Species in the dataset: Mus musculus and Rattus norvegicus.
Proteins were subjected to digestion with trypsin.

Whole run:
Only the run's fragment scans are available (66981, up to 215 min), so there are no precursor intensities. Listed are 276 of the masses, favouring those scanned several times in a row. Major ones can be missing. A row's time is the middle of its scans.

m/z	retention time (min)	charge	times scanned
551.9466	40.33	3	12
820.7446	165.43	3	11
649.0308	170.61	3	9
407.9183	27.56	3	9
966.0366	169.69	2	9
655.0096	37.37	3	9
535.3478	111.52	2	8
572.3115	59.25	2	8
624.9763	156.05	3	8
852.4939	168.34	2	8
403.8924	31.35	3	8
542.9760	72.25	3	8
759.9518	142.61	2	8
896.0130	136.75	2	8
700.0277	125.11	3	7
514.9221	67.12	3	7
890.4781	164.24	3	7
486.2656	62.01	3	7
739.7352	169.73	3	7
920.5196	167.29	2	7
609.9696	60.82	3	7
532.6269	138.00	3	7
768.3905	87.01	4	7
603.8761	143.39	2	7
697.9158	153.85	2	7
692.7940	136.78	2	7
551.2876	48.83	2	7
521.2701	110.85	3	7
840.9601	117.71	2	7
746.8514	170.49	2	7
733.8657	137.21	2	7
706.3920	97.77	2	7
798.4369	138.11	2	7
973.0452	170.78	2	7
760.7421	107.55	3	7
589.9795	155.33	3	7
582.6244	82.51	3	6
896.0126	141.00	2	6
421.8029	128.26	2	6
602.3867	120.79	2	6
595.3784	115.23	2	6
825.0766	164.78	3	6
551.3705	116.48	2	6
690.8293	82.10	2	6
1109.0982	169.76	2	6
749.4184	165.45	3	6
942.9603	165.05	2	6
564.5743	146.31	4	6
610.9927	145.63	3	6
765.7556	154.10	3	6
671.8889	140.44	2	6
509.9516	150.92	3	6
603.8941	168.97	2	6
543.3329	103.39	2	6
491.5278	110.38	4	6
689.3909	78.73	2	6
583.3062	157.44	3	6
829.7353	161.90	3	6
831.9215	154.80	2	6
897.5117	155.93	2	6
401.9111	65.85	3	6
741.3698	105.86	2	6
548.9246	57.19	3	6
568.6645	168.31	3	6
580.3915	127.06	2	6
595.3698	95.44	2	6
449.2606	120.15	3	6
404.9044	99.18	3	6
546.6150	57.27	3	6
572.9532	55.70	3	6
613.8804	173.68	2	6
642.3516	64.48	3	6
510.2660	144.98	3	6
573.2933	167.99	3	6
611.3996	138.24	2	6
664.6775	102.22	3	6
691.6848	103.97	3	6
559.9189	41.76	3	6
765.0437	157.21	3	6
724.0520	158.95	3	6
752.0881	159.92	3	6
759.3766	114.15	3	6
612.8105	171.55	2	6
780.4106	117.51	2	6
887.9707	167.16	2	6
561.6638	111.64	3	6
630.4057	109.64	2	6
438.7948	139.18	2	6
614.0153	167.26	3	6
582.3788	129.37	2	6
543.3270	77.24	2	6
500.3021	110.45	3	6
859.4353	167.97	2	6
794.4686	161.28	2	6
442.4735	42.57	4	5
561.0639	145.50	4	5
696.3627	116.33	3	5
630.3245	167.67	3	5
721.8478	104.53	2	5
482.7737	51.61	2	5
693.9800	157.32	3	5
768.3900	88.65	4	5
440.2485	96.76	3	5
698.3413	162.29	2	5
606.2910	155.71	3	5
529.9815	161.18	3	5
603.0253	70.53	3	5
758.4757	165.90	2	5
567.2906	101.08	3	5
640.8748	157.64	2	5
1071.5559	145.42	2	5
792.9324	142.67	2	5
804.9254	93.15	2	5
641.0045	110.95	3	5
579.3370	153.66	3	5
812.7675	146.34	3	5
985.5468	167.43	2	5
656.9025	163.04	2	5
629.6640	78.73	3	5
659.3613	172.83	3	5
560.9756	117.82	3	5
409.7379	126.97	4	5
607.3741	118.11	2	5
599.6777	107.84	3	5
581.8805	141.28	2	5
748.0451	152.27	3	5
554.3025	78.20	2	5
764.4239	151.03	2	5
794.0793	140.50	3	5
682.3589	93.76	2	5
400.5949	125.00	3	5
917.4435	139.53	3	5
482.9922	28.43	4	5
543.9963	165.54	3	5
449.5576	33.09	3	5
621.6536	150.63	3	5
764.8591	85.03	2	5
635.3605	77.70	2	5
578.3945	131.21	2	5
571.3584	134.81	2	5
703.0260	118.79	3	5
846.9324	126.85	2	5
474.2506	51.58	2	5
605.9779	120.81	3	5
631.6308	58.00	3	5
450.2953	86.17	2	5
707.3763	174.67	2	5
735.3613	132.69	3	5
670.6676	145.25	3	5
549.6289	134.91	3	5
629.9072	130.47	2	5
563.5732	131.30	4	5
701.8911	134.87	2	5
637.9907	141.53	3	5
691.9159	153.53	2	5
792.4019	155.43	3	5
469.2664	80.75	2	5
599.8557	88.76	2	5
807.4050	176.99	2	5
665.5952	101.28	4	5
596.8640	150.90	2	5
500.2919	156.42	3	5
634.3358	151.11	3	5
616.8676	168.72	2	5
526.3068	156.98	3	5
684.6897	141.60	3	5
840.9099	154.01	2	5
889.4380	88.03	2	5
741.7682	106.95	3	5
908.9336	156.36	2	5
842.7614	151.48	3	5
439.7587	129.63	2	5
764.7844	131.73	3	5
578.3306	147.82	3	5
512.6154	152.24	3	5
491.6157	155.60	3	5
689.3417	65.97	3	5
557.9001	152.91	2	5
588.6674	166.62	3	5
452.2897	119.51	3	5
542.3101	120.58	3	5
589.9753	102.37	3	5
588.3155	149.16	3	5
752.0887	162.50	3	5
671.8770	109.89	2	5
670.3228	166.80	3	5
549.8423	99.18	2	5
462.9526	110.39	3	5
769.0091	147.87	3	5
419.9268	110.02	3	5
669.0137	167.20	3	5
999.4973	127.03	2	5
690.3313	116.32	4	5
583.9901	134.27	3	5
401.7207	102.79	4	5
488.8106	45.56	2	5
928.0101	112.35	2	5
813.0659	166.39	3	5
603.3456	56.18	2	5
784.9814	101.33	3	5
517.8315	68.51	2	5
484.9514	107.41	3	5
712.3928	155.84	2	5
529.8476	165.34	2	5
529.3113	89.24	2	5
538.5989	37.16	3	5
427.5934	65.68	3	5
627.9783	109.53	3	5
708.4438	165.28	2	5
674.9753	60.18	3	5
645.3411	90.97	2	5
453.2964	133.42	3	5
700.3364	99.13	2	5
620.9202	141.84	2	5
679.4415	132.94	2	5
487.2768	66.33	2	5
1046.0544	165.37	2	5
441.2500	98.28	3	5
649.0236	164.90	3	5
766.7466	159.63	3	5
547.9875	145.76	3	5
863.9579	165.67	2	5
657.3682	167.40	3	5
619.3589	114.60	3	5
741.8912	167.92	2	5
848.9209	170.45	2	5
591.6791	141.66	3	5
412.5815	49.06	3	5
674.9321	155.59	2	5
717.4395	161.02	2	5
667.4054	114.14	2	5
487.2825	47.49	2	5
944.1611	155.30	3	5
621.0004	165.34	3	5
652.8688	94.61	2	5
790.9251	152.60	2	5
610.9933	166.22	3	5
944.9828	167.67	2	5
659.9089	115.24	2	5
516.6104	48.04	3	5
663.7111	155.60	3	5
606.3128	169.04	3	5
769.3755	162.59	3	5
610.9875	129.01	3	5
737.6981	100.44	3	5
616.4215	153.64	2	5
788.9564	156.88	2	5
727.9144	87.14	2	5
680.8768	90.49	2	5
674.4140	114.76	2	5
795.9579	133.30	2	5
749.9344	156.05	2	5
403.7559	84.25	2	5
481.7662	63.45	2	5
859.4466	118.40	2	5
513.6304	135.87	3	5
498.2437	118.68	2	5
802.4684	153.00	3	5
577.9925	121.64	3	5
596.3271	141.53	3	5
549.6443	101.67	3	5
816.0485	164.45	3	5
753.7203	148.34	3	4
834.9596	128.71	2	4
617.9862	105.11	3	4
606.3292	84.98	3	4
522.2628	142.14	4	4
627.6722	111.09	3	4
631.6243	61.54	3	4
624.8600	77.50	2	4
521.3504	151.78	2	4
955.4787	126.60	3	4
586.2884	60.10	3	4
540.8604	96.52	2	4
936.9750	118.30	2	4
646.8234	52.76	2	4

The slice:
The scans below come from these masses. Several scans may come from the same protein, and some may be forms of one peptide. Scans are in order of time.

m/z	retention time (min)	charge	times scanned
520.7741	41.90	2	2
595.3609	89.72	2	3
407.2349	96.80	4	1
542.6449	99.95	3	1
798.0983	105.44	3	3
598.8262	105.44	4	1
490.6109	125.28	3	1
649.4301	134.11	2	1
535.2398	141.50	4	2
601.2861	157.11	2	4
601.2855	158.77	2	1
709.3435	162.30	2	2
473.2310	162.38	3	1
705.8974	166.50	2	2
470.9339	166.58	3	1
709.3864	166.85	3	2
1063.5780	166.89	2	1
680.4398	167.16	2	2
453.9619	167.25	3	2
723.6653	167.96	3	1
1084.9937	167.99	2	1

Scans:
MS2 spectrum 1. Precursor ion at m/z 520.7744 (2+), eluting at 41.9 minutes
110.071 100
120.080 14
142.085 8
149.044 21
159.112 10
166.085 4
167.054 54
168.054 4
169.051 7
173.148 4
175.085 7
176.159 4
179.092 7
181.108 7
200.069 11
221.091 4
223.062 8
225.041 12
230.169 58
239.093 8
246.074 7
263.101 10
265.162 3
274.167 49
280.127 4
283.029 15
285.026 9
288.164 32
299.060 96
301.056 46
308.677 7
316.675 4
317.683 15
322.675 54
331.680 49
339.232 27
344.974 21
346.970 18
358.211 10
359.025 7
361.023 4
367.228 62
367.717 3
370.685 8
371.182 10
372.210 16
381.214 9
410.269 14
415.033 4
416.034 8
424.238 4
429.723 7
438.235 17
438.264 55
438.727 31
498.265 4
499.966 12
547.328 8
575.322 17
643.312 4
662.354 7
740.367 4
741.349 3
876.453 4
Labelled peaks: 166.085 = y1 +F; 280.127 = y2 +N; 367.228 = b1 +(tmt)-H; 438.264 = b2 +A; 575.322 = b3 +H; 662.354 = b4 +S; 331.680 = b4^2; 381.214 = b5^2 +V; 438.235 = b6^2 +N; 263.101 = y2-17; 322.675 = b4-18^2; 372.210 = b5-18^2; 429.723 = b6-17^2; 339.232 = a1; 410.269 = a2; 547.328 = a3; 110.071 = imm H; 120.080 = imm F; 230.169 = whole tag
Call: (tmt)-HAHSVNF (0.98)
Source protein: PDZ and LIM domain protein 5 (Pdlim5, Q62920, Rattus norvegicus)

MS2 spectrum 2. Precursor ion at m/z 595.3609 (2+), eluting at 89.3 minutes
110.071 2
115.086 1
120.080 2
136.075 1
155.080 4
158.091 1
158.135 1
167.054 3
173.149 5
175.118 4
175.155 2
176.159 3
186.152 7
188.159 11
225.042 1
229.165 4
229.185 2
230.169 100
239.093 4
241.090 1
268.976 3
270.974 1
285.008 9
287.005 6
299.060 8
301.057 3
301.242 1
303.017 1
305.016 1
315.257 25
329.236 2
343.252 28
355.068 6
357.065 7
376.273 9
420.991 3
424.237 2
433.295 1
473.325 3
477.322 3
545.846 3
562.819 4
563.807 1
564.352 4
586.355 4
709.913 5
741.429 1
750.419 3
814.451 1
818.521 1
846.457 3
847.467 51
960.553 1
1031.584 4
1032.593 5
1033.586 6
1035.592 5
Labelled peaks: 376.273 = y1 +K(tmt); 477.322 = y2 +T; 564.352 = y3 +S; 750.419 = y5 +GE; 847.467 = y6 +P; 424.237 = y6^2; 343.252 = b1 +(tmt)-I; 814.451 = b6; 315.257 = a1; 586.355 = p-18^2; 230.169 = whole tag
Call: (tmt)-IPGESTK(tmt) (0.85)
Source protein: Omega-amidase NIT2 (Nit2, Q497B0, Rattus norvegicus)

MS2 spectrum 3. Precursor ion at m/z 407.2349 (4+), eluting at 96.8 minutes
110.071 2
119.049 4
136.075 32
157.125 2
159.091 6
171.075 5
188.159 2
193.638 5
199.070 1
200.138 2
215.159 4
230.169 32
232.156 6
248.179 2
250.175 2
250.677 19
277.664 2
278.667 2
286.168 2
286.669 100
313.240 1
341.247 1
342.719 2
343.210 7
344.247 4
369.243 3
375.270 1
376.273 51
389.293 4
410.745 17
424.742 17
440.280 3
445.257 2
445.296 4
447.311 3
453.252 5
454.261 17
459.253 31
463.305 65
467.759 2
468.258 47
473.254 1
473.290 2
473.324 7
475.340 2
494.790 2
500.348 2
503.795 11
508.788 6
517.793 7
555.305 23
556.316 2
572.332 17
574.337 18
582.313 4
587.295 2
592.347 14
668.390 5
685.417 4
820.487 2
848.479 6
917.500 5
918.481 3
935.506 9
Labelled peaks: 376.273 = y1 +K(tmt); 463.305 = y2 +S; 232.156 = y2^2; 592.347 = y3 +E; 193.638 = b1^2 +(tmt)-R; 572.332 = b3 +AD; 286.669 = b3^2; 685.417 = b4 +L; 343.210 = b4^2; 848.479 = b5 +Y; 424.742 = b5^2; 935.506 = b6 +S; 468.258 = b6^2; 517.793 = b7^2 +V; 582.313 = b8^2 +E; 445.296 = y2-18; 574.337 = y3-18; 440.280 = b2-17; 555.305 = b3-17; 277.664 = b3-18^2; 668.390 = b4-17; 917.500 = b6-18; 918.481 = b6-17; 459.253 = b6-18^2; 508.788 = b7-18^2; 820.487 = a5; 136.075 = imm Y; 230.169 = whole tag
Call: (tmt)-RADLYSVESK(tmt) (0.99)
Source protein: Omega-amidase NIT2 (Nit2, Q497B0, Rattus norvegicus)

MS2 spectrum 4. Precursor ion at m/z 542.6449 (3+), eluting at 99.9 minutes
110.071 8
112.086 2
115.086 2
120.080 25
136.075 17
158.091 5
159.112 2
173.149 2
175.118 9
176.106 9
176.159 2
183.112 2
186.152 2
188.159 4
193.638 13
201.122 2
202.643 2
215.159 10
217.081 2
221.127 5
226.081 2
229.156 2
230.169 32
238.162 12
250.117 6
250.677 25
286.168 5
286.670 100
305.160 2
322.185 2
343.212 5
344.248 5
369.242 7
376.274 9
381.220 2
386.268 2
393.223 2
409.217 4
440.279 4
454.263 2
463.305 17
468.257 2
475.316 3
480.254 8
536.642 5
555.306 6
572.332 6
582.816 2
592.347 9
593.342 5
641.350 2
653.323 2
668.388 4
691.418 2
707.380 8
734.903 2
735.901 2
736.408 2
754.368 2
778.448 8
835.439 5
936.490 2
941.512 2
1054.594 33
The same neutral mass as scan 3, at another charge, but 3 min later. Shared peaks include that scan's b1^2, b3, b3^2, b4^2, b6^2, y1, y2 and y3.
Labelled peaks: 376.274 = y1 +K(tmt); 463.305 = y2 +S; 592.347 = y3 +E; 691.418 = y4 +V; 778.448 = y5 +S; 941.512 = y6 +Y; 1054.594 = y7 +L; 386.268 = b1 +(tmt)-R; 193.638 = b1^2; 229.156 = b2^2 +A; 572.332 = b3 +D; 286.670 = b3^2; 343.212 = b4^2 +L; 468.257 = b6^2 +YS; 440.279 = b2-17; 555.306 = b3-17; 668.388 = b4-17; 536.642 = p-18^3; 217.081 = internal-ES; 112.086 = imm R-17; 136.075 = imm Y; 230.169 = whole tag
Call: (tmt)-RADLYSVESK(tmt) (0.99)
Source protein: Omega-amidase NIT2 (Nit2, Q497B0, Rattus norvegicus)

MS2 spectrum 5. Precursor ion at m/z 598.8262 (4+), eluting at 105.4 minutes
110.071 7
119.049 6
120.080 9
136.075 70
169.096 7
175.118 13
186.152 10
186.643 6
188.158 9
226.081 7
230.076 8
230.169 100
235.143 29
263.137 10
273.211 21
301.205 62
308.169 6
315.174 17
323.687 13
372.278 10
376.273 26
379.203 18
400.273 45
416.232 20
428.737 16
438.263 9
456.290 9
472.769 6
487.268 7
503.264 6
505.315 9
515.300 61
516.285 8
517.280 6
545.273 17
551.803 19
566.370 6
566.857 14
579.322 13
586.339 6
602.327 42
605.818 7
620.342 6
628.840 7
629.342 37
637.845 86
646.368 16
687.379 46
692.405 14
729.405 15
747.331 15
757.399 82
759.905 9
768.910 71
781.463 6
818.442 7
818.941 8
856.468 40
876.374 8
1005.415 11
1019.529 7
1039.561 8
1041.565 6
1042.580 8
Labelled peaks: 376.273 = y1 +K(tmt); 505.315 = y2 +E; 620.342 = y3 +D; 472.769 = y6^2 +PAR; 516.285 = y7^2 +S; 551.803 = y8^2 +A; 602.327 = y9^2 +T; 637.845 = y10^2 +A; 687.379 = y11^2 +V; 768.910 = y12^2 +Y; 818.442 = y13^2 +V; 301.205 = b1 +(tmt)-A; 400.273 = b2 +V; 515.300 = b3 +D; 629.342 = b4 +N; 757.399 = b5 +Q; 856.468 = b6 +V; 1019.529 = b7 +Y; 628.840 = y10-18^2; 759.905 = y12-18^2; 273.211 = a1; 372.278 = a2; 729.405 = a5; 169.096 = internal-PA; 230.076 = internal-DN; 235.143 = internal-VY-28; 263.137 = internal-VY; 136.075 = imm Y; 230.169 = whole tag; 818.941 = y13^2 13C
Call: (tmt)-AVDNQVYVATASPARDEK(tmt) (0.99)
Source protein: Omega-amidase NIT2 (Nit2, Q497B0, Rattus norvegicus)

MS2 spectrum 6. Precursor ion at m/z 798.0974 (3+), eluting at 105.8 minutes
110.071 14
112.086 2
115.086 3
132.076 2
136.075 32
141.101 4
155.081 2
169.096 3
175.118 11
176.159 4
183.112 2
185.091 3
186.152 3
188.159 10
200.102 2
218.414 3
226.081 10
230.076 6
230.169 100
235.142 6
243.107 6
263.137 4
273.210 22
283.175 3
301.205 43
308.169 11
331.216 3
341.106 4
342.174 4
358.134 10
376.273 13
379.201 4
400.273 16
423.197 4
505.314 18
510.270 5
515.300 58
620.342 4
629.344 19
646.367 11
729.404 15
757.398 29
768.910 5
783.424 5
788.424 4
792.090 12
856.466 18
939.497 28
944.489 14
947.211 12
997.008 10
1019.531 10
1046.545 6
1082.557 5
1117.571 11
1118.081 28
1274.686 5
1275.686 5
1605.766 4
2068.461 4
Same neutral mass as scan 5, at another charge and at about the same time. Recurring here: that scan's b4, b5, b6, b7, y1, y2, y3 and y12^2.
Labelled peaks: 376.273 = y1 +K(tmt); 505.314 = y2 +E; 620.342 = y3 +D; 1274.686 = y10; 768.910 = y12^2 +YV; 939.497 = y15^2 +NQV; 997.008 = y16^2 +D; 1046.545 = y17^2 +V; 301.205 = b1 +(tmt)-A; 400.273 = b2 +V; 515.300 = b3 +D; 629.344 = b4 +N; 757.398 = b5 +Q; 856.466 = b6 +V; 1019.531 = b7 +Y; 944.489 = b16^2; 273.210 = a1; 729.404 = a5; 792.090 = p-18^3; 141.101 = internal-PA-28; 169.096 = internal-PA; 185.091 = internal-SP; 230.076 = internal-DN; 235.142 = internal-VY-28; 243.107 = internal-NQ; 263.137 = internal-VY; 342.174 = internal-NQV; 358.134 = internal-DNQ; 112.086 = imm R-17; 136.075 = imm Y; 230.169 = whole tag; 1275.686 = y10 13C
Call: (tmt)-AVDNQVYVATASPARDEK(tmt) (0.99)
Source protein: Omega-amidase NIT2 (Nit2, Q497B0, Rattus norvegicus)

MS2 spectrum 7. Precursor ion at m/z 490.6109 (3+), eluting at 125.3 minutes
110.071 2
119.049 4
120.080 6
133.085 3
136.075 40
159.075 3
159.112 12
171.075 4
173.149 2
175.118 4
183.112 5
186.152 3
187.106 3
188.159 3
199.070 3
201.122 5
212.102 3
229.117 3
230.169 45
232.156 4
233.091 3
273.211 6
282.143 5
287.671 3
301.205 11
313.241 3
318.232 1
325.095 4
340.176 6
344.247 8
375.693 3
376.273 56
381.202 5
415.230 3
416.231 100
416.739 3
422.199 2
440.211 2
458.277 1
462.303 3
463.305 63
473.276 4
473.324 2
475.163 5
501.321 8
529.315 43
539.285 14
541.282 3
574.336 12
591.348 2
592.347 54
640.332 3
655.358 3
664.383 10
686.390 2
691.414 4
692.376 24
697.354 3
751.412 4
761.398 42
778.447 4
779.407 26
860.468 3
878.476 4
Compared with scan 3, the neutral mass is about 156.10 Da lighter. Recurring here: that scan's y1, y2, y2^2 and y3. Shifted by that mass: scan 3's b3 to 416.231 (b2 here), b4 to 529.315 (b3 here), b5 to 692.376 (b4 here), b6 to 779.407 (b5 here).
Labelled peaks: 376.273 = y1 +K(tmt); 463.305 = y2 +S; 232.156 = y2^2; 592.347 = y3 +E; 691.414 = y4 +V; 778.447 = y5 +S; 301.205 = b1 +(tmt)-A; 416.231 = b2 +D; 529.315 = b3 +L; 692.376 = b4 +Y; 779.407 = b5 +S; 878.476 = b6 +V; 574.336 = y3-18; 287.671 = y3-18^2; 761.398 = b5-18; 860.468 = b6-18; 273.211 = a1; 501.321 = a3; 664.383 = a4; 751.412 = a5; 159.112 = internal-SV-28; 187.106 = internal-SV; 201.122 = internal-DL-28; 229.117 = internal-DL; 136.075 = imm Y; 230.169 = whole tag
Call: (tmt)-ADLYSVESK(tmt) (0.99)
Source protein: Omega-amidase NIT2 (Nit2, Q497B0, Rattus norvegicus)

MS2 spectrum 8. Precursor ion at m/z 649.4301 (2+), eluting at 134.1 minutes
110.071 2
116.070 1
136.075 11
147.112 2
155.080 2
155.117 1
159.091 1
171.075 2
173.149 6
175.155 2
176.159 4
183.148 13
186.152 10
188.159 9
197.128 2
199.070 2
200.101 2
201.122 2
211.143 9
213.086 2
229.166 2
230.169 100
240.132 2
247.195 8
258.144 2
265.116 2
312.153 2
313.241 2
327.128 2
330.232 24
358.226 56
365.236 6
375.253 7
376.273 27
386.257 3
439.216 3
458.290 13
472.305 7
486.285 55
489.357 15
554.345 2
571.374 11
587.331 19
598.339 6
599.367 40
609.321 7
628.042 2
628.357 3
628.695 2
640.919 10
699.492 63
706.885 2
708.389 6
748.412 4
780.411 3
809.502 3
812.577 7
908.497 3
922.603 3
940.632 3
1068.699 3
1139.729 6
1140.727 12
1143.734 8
Labelled peaks: 376.273 = y1 +K(tmt); 489.357 = y2 +L; 699.492 = y4 +PI; 812.577 = y5 +I; 940.632 = y6 +Q; 358.226 = b1 +(tmt)-Q; 486.285 = b2 +Q; 599.367 = b3 +I; 809.502 = b5 +PI; 330.232 = a1; 458.290 = a2; 571.374 = a3; 640.919 = p-17^2; 183.148 = internal-IP-28; 211.143 = internal-IP; 230.169 = whole tag
Call: (tmt)-QQIPILK(tmt) (0.98)
Source protein: Omega-amidase NIT2 (Nit2, Q497B0, Rattus norvegicus)

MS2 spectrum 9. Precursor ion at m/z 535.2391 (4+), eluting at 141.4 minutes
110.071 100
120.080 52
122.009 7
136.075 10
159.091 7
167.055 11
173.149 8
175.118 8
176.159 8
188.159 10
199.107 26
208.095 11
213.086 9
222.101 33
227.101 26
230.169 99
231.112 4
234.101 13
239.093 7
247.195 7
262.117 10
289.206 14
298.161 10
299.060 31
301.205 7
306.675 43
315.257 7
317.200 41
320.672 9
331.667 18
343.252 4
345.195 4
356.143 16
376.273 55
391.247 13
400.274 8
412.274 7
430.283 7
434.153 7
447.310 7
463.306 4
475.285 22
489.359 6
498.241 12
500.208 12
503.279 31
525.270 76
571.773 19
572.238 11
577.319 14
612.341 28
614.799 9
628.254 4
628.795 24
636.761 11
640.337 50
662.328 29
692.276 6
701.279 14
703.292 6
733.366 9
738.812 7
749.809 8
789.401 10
Labelled peaks: 376.273 = y1 +K(tmt); 525.270 = y2 +C(mmts); 662.328 = y3 +H; 331.667 = y3^2; 733.366 = y4 +A; 572.238 = y7^2 +FNC(mmts); 636.761 = y8^2 +E; 701.279 = y9^2 +E; 749.809 = y10^2 +P; 500.208 = y10^3; 317.200 = b1 +(tmt)-S; 503.279 = b2 +W; 640.337 = b3 +H; 320.672 = b3^2; 498.241 = b6^2 +PEE; 571.773 = b7^2 +F; 628.795 = b8^2 +N; 703.292 = b9^2 +C(mmts); 738.812 = b10^2 +A; 692.276 = y9-18^2; 289.206 = a1; 475.285 = a2; 612.341 = a3; 199.107 = internal-PE-28; 227.101 = internal-PE; 262.117 = internal-FN; 356.143 = internal-PEE; 110.071 = imm H; 120.080 = imm F; 159.091 = imm W; 230.169 = whole tag
Call: (tmt)-SWHPEEFNC(mmts)AHC(mmts)K(tmt) (0.99)
Source protein: PDZ and LIM domain protein 5 (Pdlim5, Q62920, Rattus norvegicus)

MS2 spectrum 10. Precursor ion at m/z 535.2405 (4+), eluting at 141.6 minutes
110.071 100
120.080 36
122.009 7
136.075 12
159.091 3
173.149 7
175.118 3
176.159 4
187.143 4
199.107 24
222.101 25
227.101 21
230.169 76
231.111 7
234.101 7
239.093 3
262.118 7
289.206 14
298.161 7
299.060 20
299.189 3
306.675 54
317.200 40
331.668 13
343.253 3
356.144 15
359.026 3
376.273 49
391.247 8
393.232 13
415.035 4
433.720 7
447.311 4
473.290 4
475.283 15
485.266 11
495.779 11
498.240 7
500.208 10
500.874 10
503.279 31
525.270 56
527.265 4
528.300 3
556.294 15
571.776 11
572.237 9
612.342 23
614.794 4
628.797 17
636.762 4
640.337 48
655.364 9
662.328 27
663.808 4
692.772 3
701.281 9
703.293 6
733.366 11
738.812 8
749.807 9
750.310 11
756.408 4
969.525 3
Same precursor as scan 9 and at about the same time. The peaks in common include scan 9's y3, y3^2, y4, y7^2, y8^2, y9^2, y10^2 and y10^3.
Labelled peaks: 376.273 = y1 +K(tmt); 525.270 = y2 +C(mmts); 662.328 = y3 +H; 331.668 = y3^2; 733.366 = y4 +A; 572.237 = y7^2 +FNC(mmts); 636.762 = y8^2 +E; 701.281 = y9^2 +E; 749.807 = y10^2 +P; 500.208 = y10^3; 317.200 = b1 +(tmt)-S; 503.279 = b2 +W; 640.337 = b3 +H; 433.720 = b5^2 +PE; 498.240 = b6^2 +E; 571.776 = b7^2 +F; 628.797 = b8^2 +N; 703.293 = b9^2 +C(mmts); 738.812 = b10^2 +A; 692.772 = y9-17^2; 485.266 = b2-18; 289.206 = a1; 475.283 = a2; 612.342 = a3; 199.107 = internal-PE-28; 227.101 = internal-PE; 262.118 = internal-FN; 356.144 = internal-PEE; 110.071 = imm H; 120.080 = imm F; 159.091 = imm W; 230.169 = whole tag; 750.310 = y10^2 13C
Call: (tmt)-SWHPEEFNC(mmts)AHC(mmts)K(tmt) (0.99)
Source protein: PDZ and LIM domain protein 5 (Pdlim5, Q62920, Rattus norvegicus)

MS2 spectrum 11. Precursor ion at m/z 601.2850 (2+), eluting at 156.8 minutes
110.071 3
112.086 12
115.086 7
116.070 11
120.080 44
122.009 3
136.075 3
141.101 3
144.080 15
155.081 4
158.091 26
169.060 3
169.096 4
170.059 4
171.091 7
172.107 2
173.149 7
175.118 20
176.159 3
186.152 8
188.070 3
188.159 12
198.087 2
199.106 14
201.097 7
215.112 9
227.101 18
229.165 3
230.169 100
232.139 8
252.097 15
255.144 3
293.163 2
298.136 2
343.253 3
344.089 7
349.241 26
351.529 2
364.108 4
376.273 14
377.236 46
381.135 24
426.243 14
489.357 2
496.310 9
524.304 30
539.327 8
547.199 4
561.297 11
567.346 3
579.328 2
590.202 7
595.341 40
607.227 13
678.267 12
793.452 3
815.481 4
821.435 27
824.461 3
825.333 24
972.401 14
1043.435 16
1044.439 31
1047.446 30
Labelled peaks: 175.118 = y1 +R; 232.139 = y2 +G; 381.135 = y3 +C(mmts); 607.227 = y5 +PE; 678.267 = y6 +A; 825.333 = y7 +F; 377.236 = b1 +(tmt)-F; 524.304 = b2 +F; 595.341 = b3 +A; 821.435 = b5 +PE; 158.091 = y1-17; 215.112 = y2-17; 364.108 = y3-17; 590.202 = y5-17; 349.241 = a1; 496.310 = a2; 567.346 = a3; 141.101 = internal-AP-28; 169.096 = internal-AP; 199.106 = internal-PE-28; 227.101 = internal-PE; 298.136 = internal-APE; 112.086 = imm R-17; 120.080 = imm F; 230.169 = whole tag
Call: (tmt)-FFAPEC(mmts)GR (0.99)
Source protein: PDZ and LIM domain protein 5 (Pdlim5, Q62920, Rattus norvegicus)

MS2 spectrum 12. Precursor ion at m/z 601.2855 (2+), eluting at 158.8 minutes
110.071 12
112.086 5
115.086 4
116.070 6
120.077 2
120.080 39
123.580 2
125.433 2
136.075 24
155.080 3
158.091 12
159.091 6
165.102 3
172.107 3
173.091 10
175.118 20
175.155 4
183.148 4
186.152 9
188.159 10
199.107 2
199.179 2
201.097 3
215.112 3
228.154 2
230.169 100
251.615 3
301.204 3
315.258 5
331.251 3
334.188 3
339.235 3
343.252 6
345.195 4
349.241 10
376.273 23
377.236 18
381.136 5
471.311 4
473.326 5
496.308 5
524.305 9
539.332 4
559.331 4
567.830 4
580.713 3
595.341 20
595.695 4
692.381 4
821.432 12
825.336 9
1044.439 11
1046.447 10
The same precursor as scan 11, but 2 min later. Recurring here: that scan's b1, b2, b3, b5, y1, y3 and y7.
Labelled peaks: 175.118 = y1 +R; 381.136 = y3 +C(mmts)G; 825.336 = y7; 377.236 = b1 +(tmt)-F; 524.305 = b2 +F; 595.341 = b3 +A; 821.432 = b5 +PE; 158.091 = y1-17; 215.112 = y2-17; 349.241 = a1; 496.308 = a2; 112.086 = imm R-17; 120.080 = imm F; 230.169 = whole tag
Call: (tmt)-FFAPEC(mmts)GR (0.95)
Source protein: PDZ and LIM domain protein 5 (Pdlim5, Q62920, Rattus norvegicus)

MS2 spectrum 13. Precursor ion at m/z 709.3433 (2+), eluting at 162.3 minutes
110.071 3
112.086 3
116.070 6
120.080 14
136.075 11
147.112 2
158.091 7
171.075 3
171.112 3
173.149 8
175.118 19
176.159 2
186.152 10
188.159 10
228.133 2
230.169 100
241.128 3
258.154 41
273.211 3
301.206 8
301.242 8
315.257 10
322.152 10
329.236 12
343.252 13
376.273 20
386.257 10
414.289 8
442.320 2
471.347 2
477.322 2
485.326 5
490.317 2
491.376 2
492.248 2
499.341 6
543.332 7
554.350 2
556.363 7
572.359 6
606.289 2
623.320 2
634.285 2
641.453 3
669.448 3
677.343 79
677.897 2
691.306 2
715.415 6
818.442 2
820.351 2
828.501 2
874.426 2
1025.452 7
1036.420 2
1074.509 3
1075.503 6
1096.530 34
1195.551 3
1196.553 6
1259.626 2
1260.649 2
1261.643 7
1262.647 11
Labelled peaks: 175.118 = y1 +R; 322.152 = y2 +M(ox); 329.236 = b1 +(tmt)-V; 386.257 = b2 +G; 499.341 = b3 +L; 556.363 = b4 +G; 669.448 = b5 +I; 818.442 = b6 +C(mmts); 1096.530 = b8 +YD; 158.091 = y1-17; 258.154 = y2-64; 1025.452 = y9-64; 301.242 = a1; 471.347 = a3; 641.453 = a5; 677.343 = p-64^2; 228.133 = internal-GLG; 112.086 = imm R-17; 136.075 = imm Y; 230.169 = whole tag
Call: (tmt)-VGLGIC(mmts)YDM(ox)R (0.99)
Source protein: Omega-amidase NIT2 (Nit2, Q497B0, Rattus norvegicus)

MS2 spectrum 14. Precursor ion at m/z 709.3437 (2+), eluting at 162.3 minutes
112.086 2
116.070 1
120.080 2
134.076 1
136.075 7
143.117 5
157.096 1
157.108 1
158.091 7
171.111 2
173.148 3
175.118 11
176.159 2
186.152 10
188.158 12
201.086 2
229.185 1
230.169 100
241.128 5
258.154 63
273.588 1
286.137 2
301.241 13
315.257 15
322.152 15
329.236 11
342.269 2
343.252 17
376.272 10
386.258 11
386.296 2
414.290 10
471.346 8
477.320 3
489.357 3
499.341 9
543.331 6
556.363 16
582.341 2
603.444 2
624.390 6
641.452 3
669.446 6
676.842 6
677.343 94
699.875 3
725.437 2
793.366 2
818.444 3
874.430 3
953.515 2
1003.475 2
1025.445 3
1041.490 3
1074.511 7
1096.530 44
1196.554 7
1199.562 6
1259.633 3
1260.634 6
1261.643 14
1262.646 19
The same precursor as scan 13 and at about the same time. Recurring here: that scan's b2, b3, b4, b5, b6, b8, y1 and y2.
Labelled peaks: 175.118 = y1 +R; 322.152 = y2 +M(ox); 329.236 = b1 +(tmt)-V; 386.258 = b2 +G; 499.341 = b3 +L; 556.363 = b4 +G; 669.446 = b5 +I; 818.444 = b6 +C(mmts); 1096.530 = b8 +YD; 157.108 = y1-18; 158.091 = y1-17; 258.154 = y2-64; 1025.445 = y9-64; 301.241 = a1; 471.346 = a3; 641.452 = a5; 677.343 = p-64^2; 112.086 = imm R-17; 136.075 = imm Y; 230.169 = whole tag
Call: (tmt)-VGLGIC(mmts)YDM(ox)R (0.99)
Source protein: Omega-amidase NIT2 (Nit2, Q497B0, Rattus norvegicus)

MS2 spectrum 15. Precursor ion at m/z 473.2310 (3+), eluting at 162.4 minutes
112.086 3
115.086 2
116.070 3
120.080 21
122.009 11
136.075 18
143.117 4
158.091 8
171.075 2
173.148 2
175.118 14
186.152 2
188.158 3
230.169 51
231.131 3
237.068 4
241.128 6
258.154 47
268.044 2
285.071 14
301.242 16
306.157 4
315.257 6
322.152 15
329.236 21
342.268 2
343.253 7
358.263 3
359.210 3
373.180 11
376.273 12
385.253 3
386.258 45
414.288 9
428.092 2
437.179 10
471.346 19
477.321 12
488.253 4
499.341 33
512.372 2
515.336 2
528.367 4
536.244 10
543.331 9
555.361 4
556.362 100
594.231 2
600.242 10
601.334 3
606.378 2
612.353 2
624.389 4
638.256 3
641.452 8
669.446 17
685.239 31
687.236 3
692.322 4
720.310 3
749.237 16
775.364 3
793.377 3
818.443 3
Same neutral mass as scan 13, in a different charge state and at about the same time. The peaks in common include that scan's b1, b2, b3, b4, b5, b6, y1 and y2.
Labelled peaks: 175.118 = y1 +R; 322.152 = y2 +M(ox); 437.179 = y3 +D; 600.242 = y4 +Y; 749.237 = y5 +C(mmts); 329.236 = b1 +(tmt)-V; 386.258 = b2 +G; 499.341 = b3 +L; 556.362 = b4 +G; 669.446 = b5 +I; 818.443 = b6 +C(mmts); 158.091 = y1-17; 258.154 = y2-64; 373.180 = y3-64; 536.244 = y4-64; 685.239 = y5-64; 301.242 = a1; 358.263 = a2; 471.346 = a3; 528.367 = a4; 641.452 = a5; 428.092 = internal-C(mmts)YD; 112.086 = imm R-17; 136.075 = imm Y; 230.169 = whole tag
Call: (tmt)-VGLGIC(mmts)YDM(ox)R (0.99)
Source protein: Omega-amidase NIT2 (Nit2, Q497B0, Rattus norvegicus)

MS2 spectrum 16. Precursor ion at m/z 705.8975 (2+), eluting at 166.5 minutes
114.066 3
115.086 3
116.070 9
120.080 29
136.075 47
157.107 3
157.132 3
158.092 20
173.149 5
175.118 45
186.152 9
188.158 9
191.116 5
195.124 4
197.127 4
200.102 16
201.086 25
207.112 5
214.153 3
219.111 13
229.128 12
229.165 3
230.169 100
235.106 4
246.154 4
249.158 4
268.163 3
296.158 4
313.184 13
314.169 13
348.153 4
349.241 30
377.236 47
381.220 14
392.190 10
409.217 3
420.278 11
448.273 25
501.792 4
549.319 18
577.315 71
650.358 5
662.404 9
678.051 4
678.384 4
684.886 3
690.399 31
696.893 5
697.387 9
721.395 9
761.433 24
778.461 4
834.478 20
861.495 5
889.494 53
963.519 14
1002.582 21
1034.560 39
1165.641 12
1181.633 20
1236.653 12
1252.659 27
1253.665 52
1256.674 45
Labelled peaks: 175.118 = y1 +R; 246.154 = y2 +A; 409.217 = y3 +Y; 650.358 = y5 +QI; 721.395 = y6 +A; 834.478 = y7 +L; 963.519 = y8 +E; 1034.560 = y9 +A; 377.236 = b1 +(tmt)-F; 448.273 = b2 +A; 577.315 = b3 +E; 690.399 = b4 +L; 761.433 = b5 +A; 889.494 = b6 +Q; 1002.582 = b7 +I; 1165.641 = b8 +Y; 157.107 = y1-18; 158.092 = y1-17; 229.128 = y2-17; 392.190 = y3-17; 349.241 = a1; 420.278 = a2; 549.319 = a3; 662.404 = a4; 861.495 = a6; 696.893 = p-18^2; 697.387 = p-17^2; 200.102 = internal-AQ; 201.086 = internal-AE; 207.112 = internal-YA-28; 235.106 = internal-YA; 296.158 = internal-AEL-18; 313.184 = internal-LAQ; 314.169 = internal-AEL; 120.080 = imm F; 136.075 = imm Y; 230.169 = whole tag
Call: (tmt)-FAELAQIYAR (0.99)
Source protein: Omega-amidase NIT2 (Nit2, Q497B0, Rattus norvegicus)

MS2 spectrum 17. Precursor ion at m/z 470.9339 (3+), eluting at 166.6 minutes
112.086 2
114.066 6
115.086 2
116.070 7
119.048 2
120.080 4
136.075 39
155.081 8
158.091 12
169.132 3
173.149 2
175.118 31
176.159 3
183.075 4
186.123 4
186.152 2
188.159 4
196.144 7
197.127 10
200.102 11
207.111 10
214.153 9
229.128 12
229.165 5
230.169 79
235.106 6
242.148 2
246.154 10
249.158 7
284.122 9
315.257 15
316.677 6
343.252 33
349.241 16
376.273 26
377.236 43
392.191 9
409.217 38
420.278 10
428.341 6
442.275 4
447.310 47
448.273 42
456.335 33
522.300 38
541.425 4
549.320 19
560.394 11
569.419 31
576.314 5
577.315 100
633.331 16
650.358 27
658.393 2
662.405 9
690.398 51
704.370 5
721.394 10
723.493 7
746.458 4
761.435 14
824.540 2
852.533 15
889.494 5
The same neutral mass as scan 16, in a different charge state and at about the same time. The peaks in common include scan 16's b4, b5, b6, y1, y2, y3, y5 and y6.
Labelled peaks: 175.118 = y1 +R; 246.154 = y2 +A; 409.217 = y3 +Y; 522.300 = y4 +I; 650.358 = y5 +Q; 721.394 = y6 +A; 377.236 = b1 +(tmt)-F; 448.273 = b2 +A; 577.315 = b3 +E; 690.398 = b4 +L; 761.435 = b5 +A; 889.494 = b6 +Q; 158.091 = y1-17; 229.128 = y2-17; 392.191 = y3-17; 633.331 = y5-17; 704.370 = y6-17; 349.241 = a1; 420.278 = a2; 549.320 = a3; 662.405 = a4; 200.102 = internal-AQ; 207.111 = internal-YA-28; 214.153 = internal-QI-28; 235.106 = internal-YA; 242.148 = internal-QI; 112.086 = imm R-17; 120.080 = imm F; 136.075 = imm Y; 230.169 = whole tag
Call: (tmt)-FAELAQIYAR (0.99)
Source protein: Omega-amidase NIT2 (Nit2, Q497B0, Rattus norvegicus)

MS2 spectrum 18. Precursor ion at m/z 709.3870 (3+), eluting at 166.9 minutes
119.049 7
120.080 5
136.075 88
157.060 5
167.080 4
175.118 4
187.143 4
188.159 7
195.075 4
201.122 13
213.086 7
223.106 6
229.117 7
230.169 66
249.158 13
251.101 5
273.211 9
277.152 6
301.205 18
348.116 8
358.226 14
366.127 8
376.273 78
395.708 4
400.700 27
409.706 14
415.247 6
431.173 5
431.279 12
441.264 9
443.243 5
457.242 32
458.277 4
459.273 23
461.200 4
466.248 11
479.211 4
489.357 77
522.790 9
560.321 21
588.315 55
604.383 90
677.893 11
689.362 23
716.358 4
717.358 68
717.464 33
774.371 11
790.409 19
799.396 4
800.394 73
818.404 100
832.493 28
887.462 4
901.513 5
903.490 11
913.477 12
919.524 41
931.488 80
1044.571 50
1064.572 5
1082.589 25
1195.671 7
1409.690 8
Labelled peaks: 376.273 = y1 +K(tmt); 489.357 = y2 +L; 604.383 = y3 +D; 717.464 = y4 +I; 832.493 = y5 +D; 919.524 = y6 +S; 1082.589 = y7 +Y; 1195.671 = y8 +L; 913.477 = y14^2; 301.205 = b1 +(tmt)-A; 358.226 = b2 +G; 459.273 = b3 +T; 588.315 = b4 +E; 717.358 = b5 +E; 818.404 = b6 +T; 931.488 = b7 +I; 1044.571 = b8 +L; 1409.690 = b11 +YSD; 901.513 = y6-18; 1064.572 = y7-18; 441.264 = b3-18; 800.394 = b6-18; 273.211 = a1; 431.279 = a3; 560.321 = a4; 689.362 = a5; 790.409 = a6; 903.490 = a7; 201.122 = internal-DI-28; 223.106 = internal-YS-28; 229.117 = internal-DI; 249.158 = internal-LY-28; 251.101 = internal-YS; 277.152 = internal-LY; 348.116 = internal-YSD-18; 366.127 = internal-YSD; 431.173 = internal-SDID; 479.211 = internal-LYSD; 136.075 = imm Y; 230.169 = whole tag
Call: (tmt)-AGTEETILYSDIDLK(tmt) (0.99)
Source protein: Omega-amidase NIT2 (Nit2, Q497B0, Rattus norvegicus)

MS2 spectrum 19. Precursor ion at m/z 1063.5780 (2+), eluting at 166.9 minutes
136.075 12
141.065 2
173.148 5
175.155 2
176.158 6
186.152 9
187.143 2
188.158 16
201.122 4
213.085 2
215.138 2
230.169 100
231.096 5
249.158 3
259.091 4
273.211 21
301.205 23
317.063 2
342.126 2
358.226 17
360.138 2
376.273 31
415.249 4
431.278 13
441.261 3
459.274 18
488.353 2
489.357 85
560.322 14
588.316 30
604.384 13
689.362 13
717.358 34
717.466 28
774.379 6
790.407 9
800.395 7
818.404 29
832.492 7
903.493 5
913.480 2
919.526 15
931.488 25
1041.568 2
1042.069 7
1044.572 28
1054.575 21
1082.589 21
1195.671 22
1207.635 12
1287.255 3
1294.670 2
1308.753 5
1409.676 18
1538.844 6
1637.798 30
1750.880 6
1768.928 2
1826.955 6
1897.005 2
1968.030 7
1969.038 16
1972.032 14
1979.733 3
The same neutral mass as scan 18, in a different charge state and at about the same time. Recurring here: scan 18's y2, y3, y4, y5, y6, y7, y8 and y14^2.
Labelled peaks: 376.273 = y1 +K(tmt); 489.357 = y2 +L; 604.384 = y3 +D; 717.466 = y4 +I; 832.492 = y5 +D; 919.526 = y6 +S; 1082.589 = y7 +Y; 1195.671 = y8 +L; 1308.753 = y9 +I; 1538.844 = y11 +ET; 1768.928 = y13 +TE; 913.480 = y14^2 +G; 301.205 = b1 +(tmt)-A; 358.226 = b2 +G; 459.274 = b3 +T; 588.316 = b4 +E; 717.358 = b5 +E; 818.404 = b6 +T; 931.488 = b7 +I; 1044.572 = b8 +L; 1207.635 = b9 +Y; 1294.670 = b10 +S; 1637.798 = b13 +DID; 1750.880 = b14 +L; 441.261 = b3-18; 800.395 = b6-18; 273.211 = a1; 431.278 = a3; 560.322 = a4; 689.362 = a5; 790.407 = a6; 903.493 = a7; 1054.575 = p-18^2; 187.143 = internal-TI-28; 213.085 = internal-TE-18; 215.138 = internal-TI; 231.096 = internal-TE; 259.091 = internal-EE; 342.126 = internal-TEE-18; 360.138 = internal-TEE; 136.075 = imm Y; 230.169 = whole tag
Call: (tmt)-AGTEETILYSDIDLK(tmt) (0.99)
Source protein: Omega-amidase NIT2 (Nit2, Q497B0, Rattus norvegicus)

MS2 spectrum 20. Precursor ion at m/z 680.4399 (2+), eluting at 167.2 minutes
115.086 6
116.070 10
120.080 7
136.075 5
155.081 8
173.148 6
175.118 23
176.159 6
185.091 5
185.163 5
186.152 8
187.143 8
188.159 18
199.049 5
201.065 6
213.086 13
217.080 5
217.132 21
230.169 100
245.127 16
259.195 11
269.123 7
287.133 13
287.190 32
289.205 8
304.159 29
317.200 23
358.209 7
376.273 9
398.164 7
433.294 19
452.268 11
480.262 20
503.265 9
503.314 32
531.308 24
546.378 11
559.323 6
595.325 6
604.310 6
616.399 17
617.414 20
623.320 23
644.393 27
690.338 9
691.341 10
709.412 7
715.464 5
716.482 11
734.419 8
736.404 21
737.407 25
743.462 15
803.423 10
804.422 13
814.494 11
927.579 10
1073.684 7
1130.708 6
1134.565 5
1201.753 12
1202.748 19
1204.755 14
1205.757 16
Labelled peaks: 376.273 = y1 +K(tmt); 433.294 = y2 +G; 546.378 = y3 +L; 617.414 = y4 +A; 716.482 = y5 +V; 1073.684 = y8 +PFL; 287.190 = b1 +(tmt)-G; 531.308 = b3 +PF; 644.393 = b4 +L; 743.462 = b5 +V; 814.494 = b6 +A; 927.579 = b7 +L; 259.195 = a1; 503.314 = a3; 616.399 = a4; 715.464 = a5; 358.209 = internal-PFL; 120.080 = imm F; 230.169 = whole tag
Call: (tmt)-GPFLVALGK(tmt) (0.99)
Source protein: PDZ and LIM domain protein 5 (Pdlim5, Q62920, Rattus norvegicus)

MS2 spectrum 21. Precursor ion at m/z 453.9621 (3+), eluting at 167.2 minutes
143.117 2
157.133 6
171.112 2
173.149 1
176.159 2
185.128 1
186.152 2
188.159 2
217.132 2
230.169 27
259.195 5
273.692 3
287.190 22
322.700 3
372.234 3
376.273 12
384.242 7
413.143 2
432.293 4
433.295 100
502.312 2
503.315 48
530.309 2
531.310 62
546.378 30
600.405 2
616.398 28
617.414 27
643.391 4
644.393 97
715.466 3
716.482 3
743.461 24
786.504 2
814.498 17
Same neutral mass as scan 20, at another charge and at about the same time. The peaks in common include scan 20's b4, b5, b6, y1, y2, y3, y4 and y5.
Labelled peaks: 376.273 = y1 +K(tmt); 433.295 = y2 +G; 546.378 = y3 +L; 273.692 = y3^2; 617.414 = y4 +A; 716.482 = y5 +V; 287.190 = b1 +(tmt)-G; 384.242 = b2 +P; 531.310 = b3 +F; 644.393 = b4 +L; 743.461 = b5 +V; 814.498 = b6 +A; 259.195 = a1; 503.315 = a3; 616.398 = a4; 715.466 = a5; 786.504 = a6; 143.117 = internal-VA-28; 157.133 = internal-AL-28; 171.112 = internal-VA; 185.128 = internal-AL; 230.169 = whole tag
Call: (tmt)-GPFLVALGK(tmt) (0.99)
Source protein: PDZ and LIM domain protein 5 (Pdlim5, Q62920, Rattus norvegicus)

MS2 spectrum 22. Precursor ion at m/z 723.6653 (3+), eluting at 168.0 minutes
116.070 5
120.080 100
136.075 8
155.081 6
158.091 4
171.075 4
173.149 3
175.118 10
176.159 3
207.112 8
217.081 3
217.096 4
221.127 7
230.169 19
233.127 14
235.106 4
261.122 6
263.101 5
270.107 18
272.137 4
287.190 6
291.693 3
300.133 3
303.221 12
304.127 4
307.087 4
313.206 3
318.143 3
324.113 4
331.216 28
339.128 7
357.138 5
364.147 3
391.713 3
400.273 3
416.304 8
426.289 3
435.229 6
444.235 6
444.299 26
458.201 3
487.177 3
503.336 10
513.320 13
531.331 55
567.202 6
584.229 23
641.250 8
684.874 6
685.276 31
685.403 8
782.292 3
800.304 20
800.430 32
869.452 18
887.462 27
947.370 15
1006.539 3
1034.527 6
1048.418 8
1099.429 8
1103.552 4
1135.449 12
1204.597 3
Labelled peaks: 175.118 = y1 +R; 324.113 = y2 +C(mmts); 487.177 = y3 +Y; 584.229 = y4 +P; 685.276 = y5 +T; 800.304 = y6 +D; 947.370 = y7 +F; 1048.418 = y8 +T; 1135.449 = y9 +S; 331.216 = b1 +(tmt)-T; 444.299 = b2 +L; 531.331 = b3 +S; 685.403 = b5 +PG; 800.430 = b6 +D; 887.462 = b7 +S; 1034.527 = b8 +F; 158.091 = y1-17; 307.087 = y2-17; 567.202 = y4-17; 782.292 = y6-18; 426.289 = b2-18; 513.320 = b3-18; 869.452 = b7-18; 1103.552 = b9-18; 1204.597 = b10-18; 303.221 = a1; 416.304 = a2; 503.336 = a3; 1006.539 = a8; 155.081 = internal-PG; 207.112 = internal-SF-28; 217.081 = internal-DT; 217.096 = internal-SF-18; 233.127 = internal-PY-28; 235.106 = internal-SF; 261.122 = internal-PY; 263.101 = internal-FD; 270.107 = internal-PGD; 357.138 = internal-SPGD; 364.147 = internal-TFD; 120.080 = imm F; 136.075 = imm Y; 230.169 = whole tag
Call: (tmt)-TLSPGDSFSTFDTPYC(mmts)R (0.99)
Source protein: Omega-amidase NIT2 (Nit2, Q497B0, Rattus norvegicus)

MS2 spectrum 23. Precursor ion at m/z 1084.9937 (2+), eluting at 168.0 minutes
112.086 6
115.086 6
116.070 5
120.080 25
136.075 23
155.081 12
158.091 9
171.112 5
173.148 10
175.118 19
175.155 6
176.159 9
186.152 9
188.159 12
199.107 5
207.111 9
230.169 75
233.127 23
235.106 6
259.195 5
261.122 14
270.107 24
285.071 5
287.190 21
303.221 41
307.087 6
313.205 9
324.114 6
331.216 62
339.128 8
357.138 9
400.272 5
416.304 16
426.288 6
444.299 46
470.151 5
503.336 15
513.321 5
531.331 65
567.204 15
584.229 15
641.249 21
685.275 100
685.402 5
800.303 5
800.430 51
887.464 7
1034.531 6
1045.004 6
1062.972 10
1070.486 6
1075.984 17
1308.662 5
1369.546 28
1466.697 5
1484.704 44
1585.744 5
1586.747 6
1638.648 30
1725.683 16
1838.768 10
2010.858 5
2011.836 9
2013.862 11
Same neutral mass as scan 22, at another charge and at about the same time. The peaks in common include scan 22's b6, b7, b8, y1, y2, y4, y5 and y6.
Labelled peaks: 175.118 = y1 +R; 324.114 = y2 +C(mmts); 584.229 = y4 +PY; 685.275 = y5 +T; 800.303 = y6 +D; 1369.546 = y11; 1638.648 = y14 +PGD; 1725.683 = y15 +S; 1838.768 = y16 +L; 331.216 = b1 +(tmt)-T; 444.299 = b2 +L; 531.331 = b3 +S; 685.402 = b5 +PG; 800.430 = b6 +D; 887.464 = b7 +S; 1034.531 = b8 +F; 1484.704 = b12; 1585.744 = b13 +T; 158.091 = y1-17; 307.087 = y2-17; 470.151 = y3-17; 567.204 = y4-17; 426.288 = b2-18; 513.321 = b3-18; 1466.697 = b12-18; 303.221 = a1; 416.304 = a2; 503.336 = a3; 1075.984 = p-18^2; 155.081 = internal-PG; 171.112 = internal-TP-28; 199.107 = internal-TP; 207.111 = internal-SF-28; 233.127 = internal-PY-28; 235.106 = internal-SF; 261.122 = internal-PY; 270.107 = internal-PGD; 357.138 = internal-SPGD; 112.086 = imm R-17; 120.080 = imm F; 136.075 = imm Y; 230.169 = whole tag; 1586.747 = b13 13C
Call: (tmt)-TLSPGDSFSTFDTPYC(mmts)R (0.99)
Source protein: Omega-amidase NIT2 (Nit2, Q497B0, Rattus norvegicus)

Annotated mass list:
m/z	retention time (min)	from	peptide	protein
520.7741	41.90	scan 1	(tmt)-HAHSVNF	Pdlim5
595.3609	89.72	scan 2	(tmt)-IPGESTK(tmt)	Nit2
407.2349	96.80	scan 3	(tmt)-RADLYSVESK(tmt)	Nit2
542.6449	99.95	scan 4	(tmt)-RADLYSVESK(tmt)	Nit2
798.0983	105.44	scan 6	(tmt)-AVDNQVYVATASPARDEK(tmt)	Nit2
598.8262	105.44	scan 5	(tmt)-AVDNQVYVATASPARDEK(tmt)	Nit2
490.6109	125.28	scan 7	(tmt)-ADLYSVESK(tmt)	Nit2
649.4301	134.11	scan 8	(tmt)-QQIPILK(tmt)	Nit2
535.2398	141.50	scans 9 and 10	(tmt)-SWHPEEFNC(mmts)AHC(mmts)K(tmt)	Pdlim5
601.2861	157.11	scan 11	(tmt)-FFAPEC(mmts)GR	Pdlim5
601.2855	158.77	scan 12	(tmt)-FFAPEC(mmts)GR	Pdlim5
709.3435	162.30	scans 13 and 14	(tmt)-VGLGIC(mmts)YDM(ox)R	Nit2
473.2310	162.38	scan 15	(tmt)-VGLGIC(mmts)YDM(ox)R	Nit2
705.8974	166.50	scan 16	(tmt)-FAELAQIYAR	Nit2
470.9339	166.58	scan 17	(tmt)-FAELAQIYAR	Nit2
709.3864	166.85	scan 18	(tmt)-AGTEETILYSDIDLK(tmt)	Nit2
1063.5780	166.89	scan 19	(tmt)-AGTEETILYSDIDLK(tmt)	Nit2
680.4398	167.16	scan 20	(tmt)-GPFLVALGK(tmt)	Pdlim5
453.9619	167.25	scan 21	(tmt)-GPFLVALGK(tmt)	Pdlim5
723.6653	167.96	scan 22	(tmt)-TLSPGDSFSTFDTPYC(mmts)R	Nit2
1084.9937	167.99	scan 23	(tmt)-TLSPGDSFSTFDTPYC(mmts)R	Nit2

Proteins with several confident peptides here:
- Scans 1, 9, 10, 11, 12, 20 and 21: 4 peptides of PDZ and LIM domain protein 5 (Pdlim5, Q62920, Rattus norvegicus). These scans cover residues 424-445, 469-476 and 585-591 of its 591 residues.
- Scans 2, 3, 4, 5, 6, 7, 8, 13, 14, 15, 16, 17, 18, 19, 22 and 23: 9 peptides of Omega-amidase NIT2 (Nit2, Q497B0, Rattus norvegicus). These scans cover residues 61-67, 131-167, 196-213, 235-249, 256-262 and 265-274 of its 276 residues.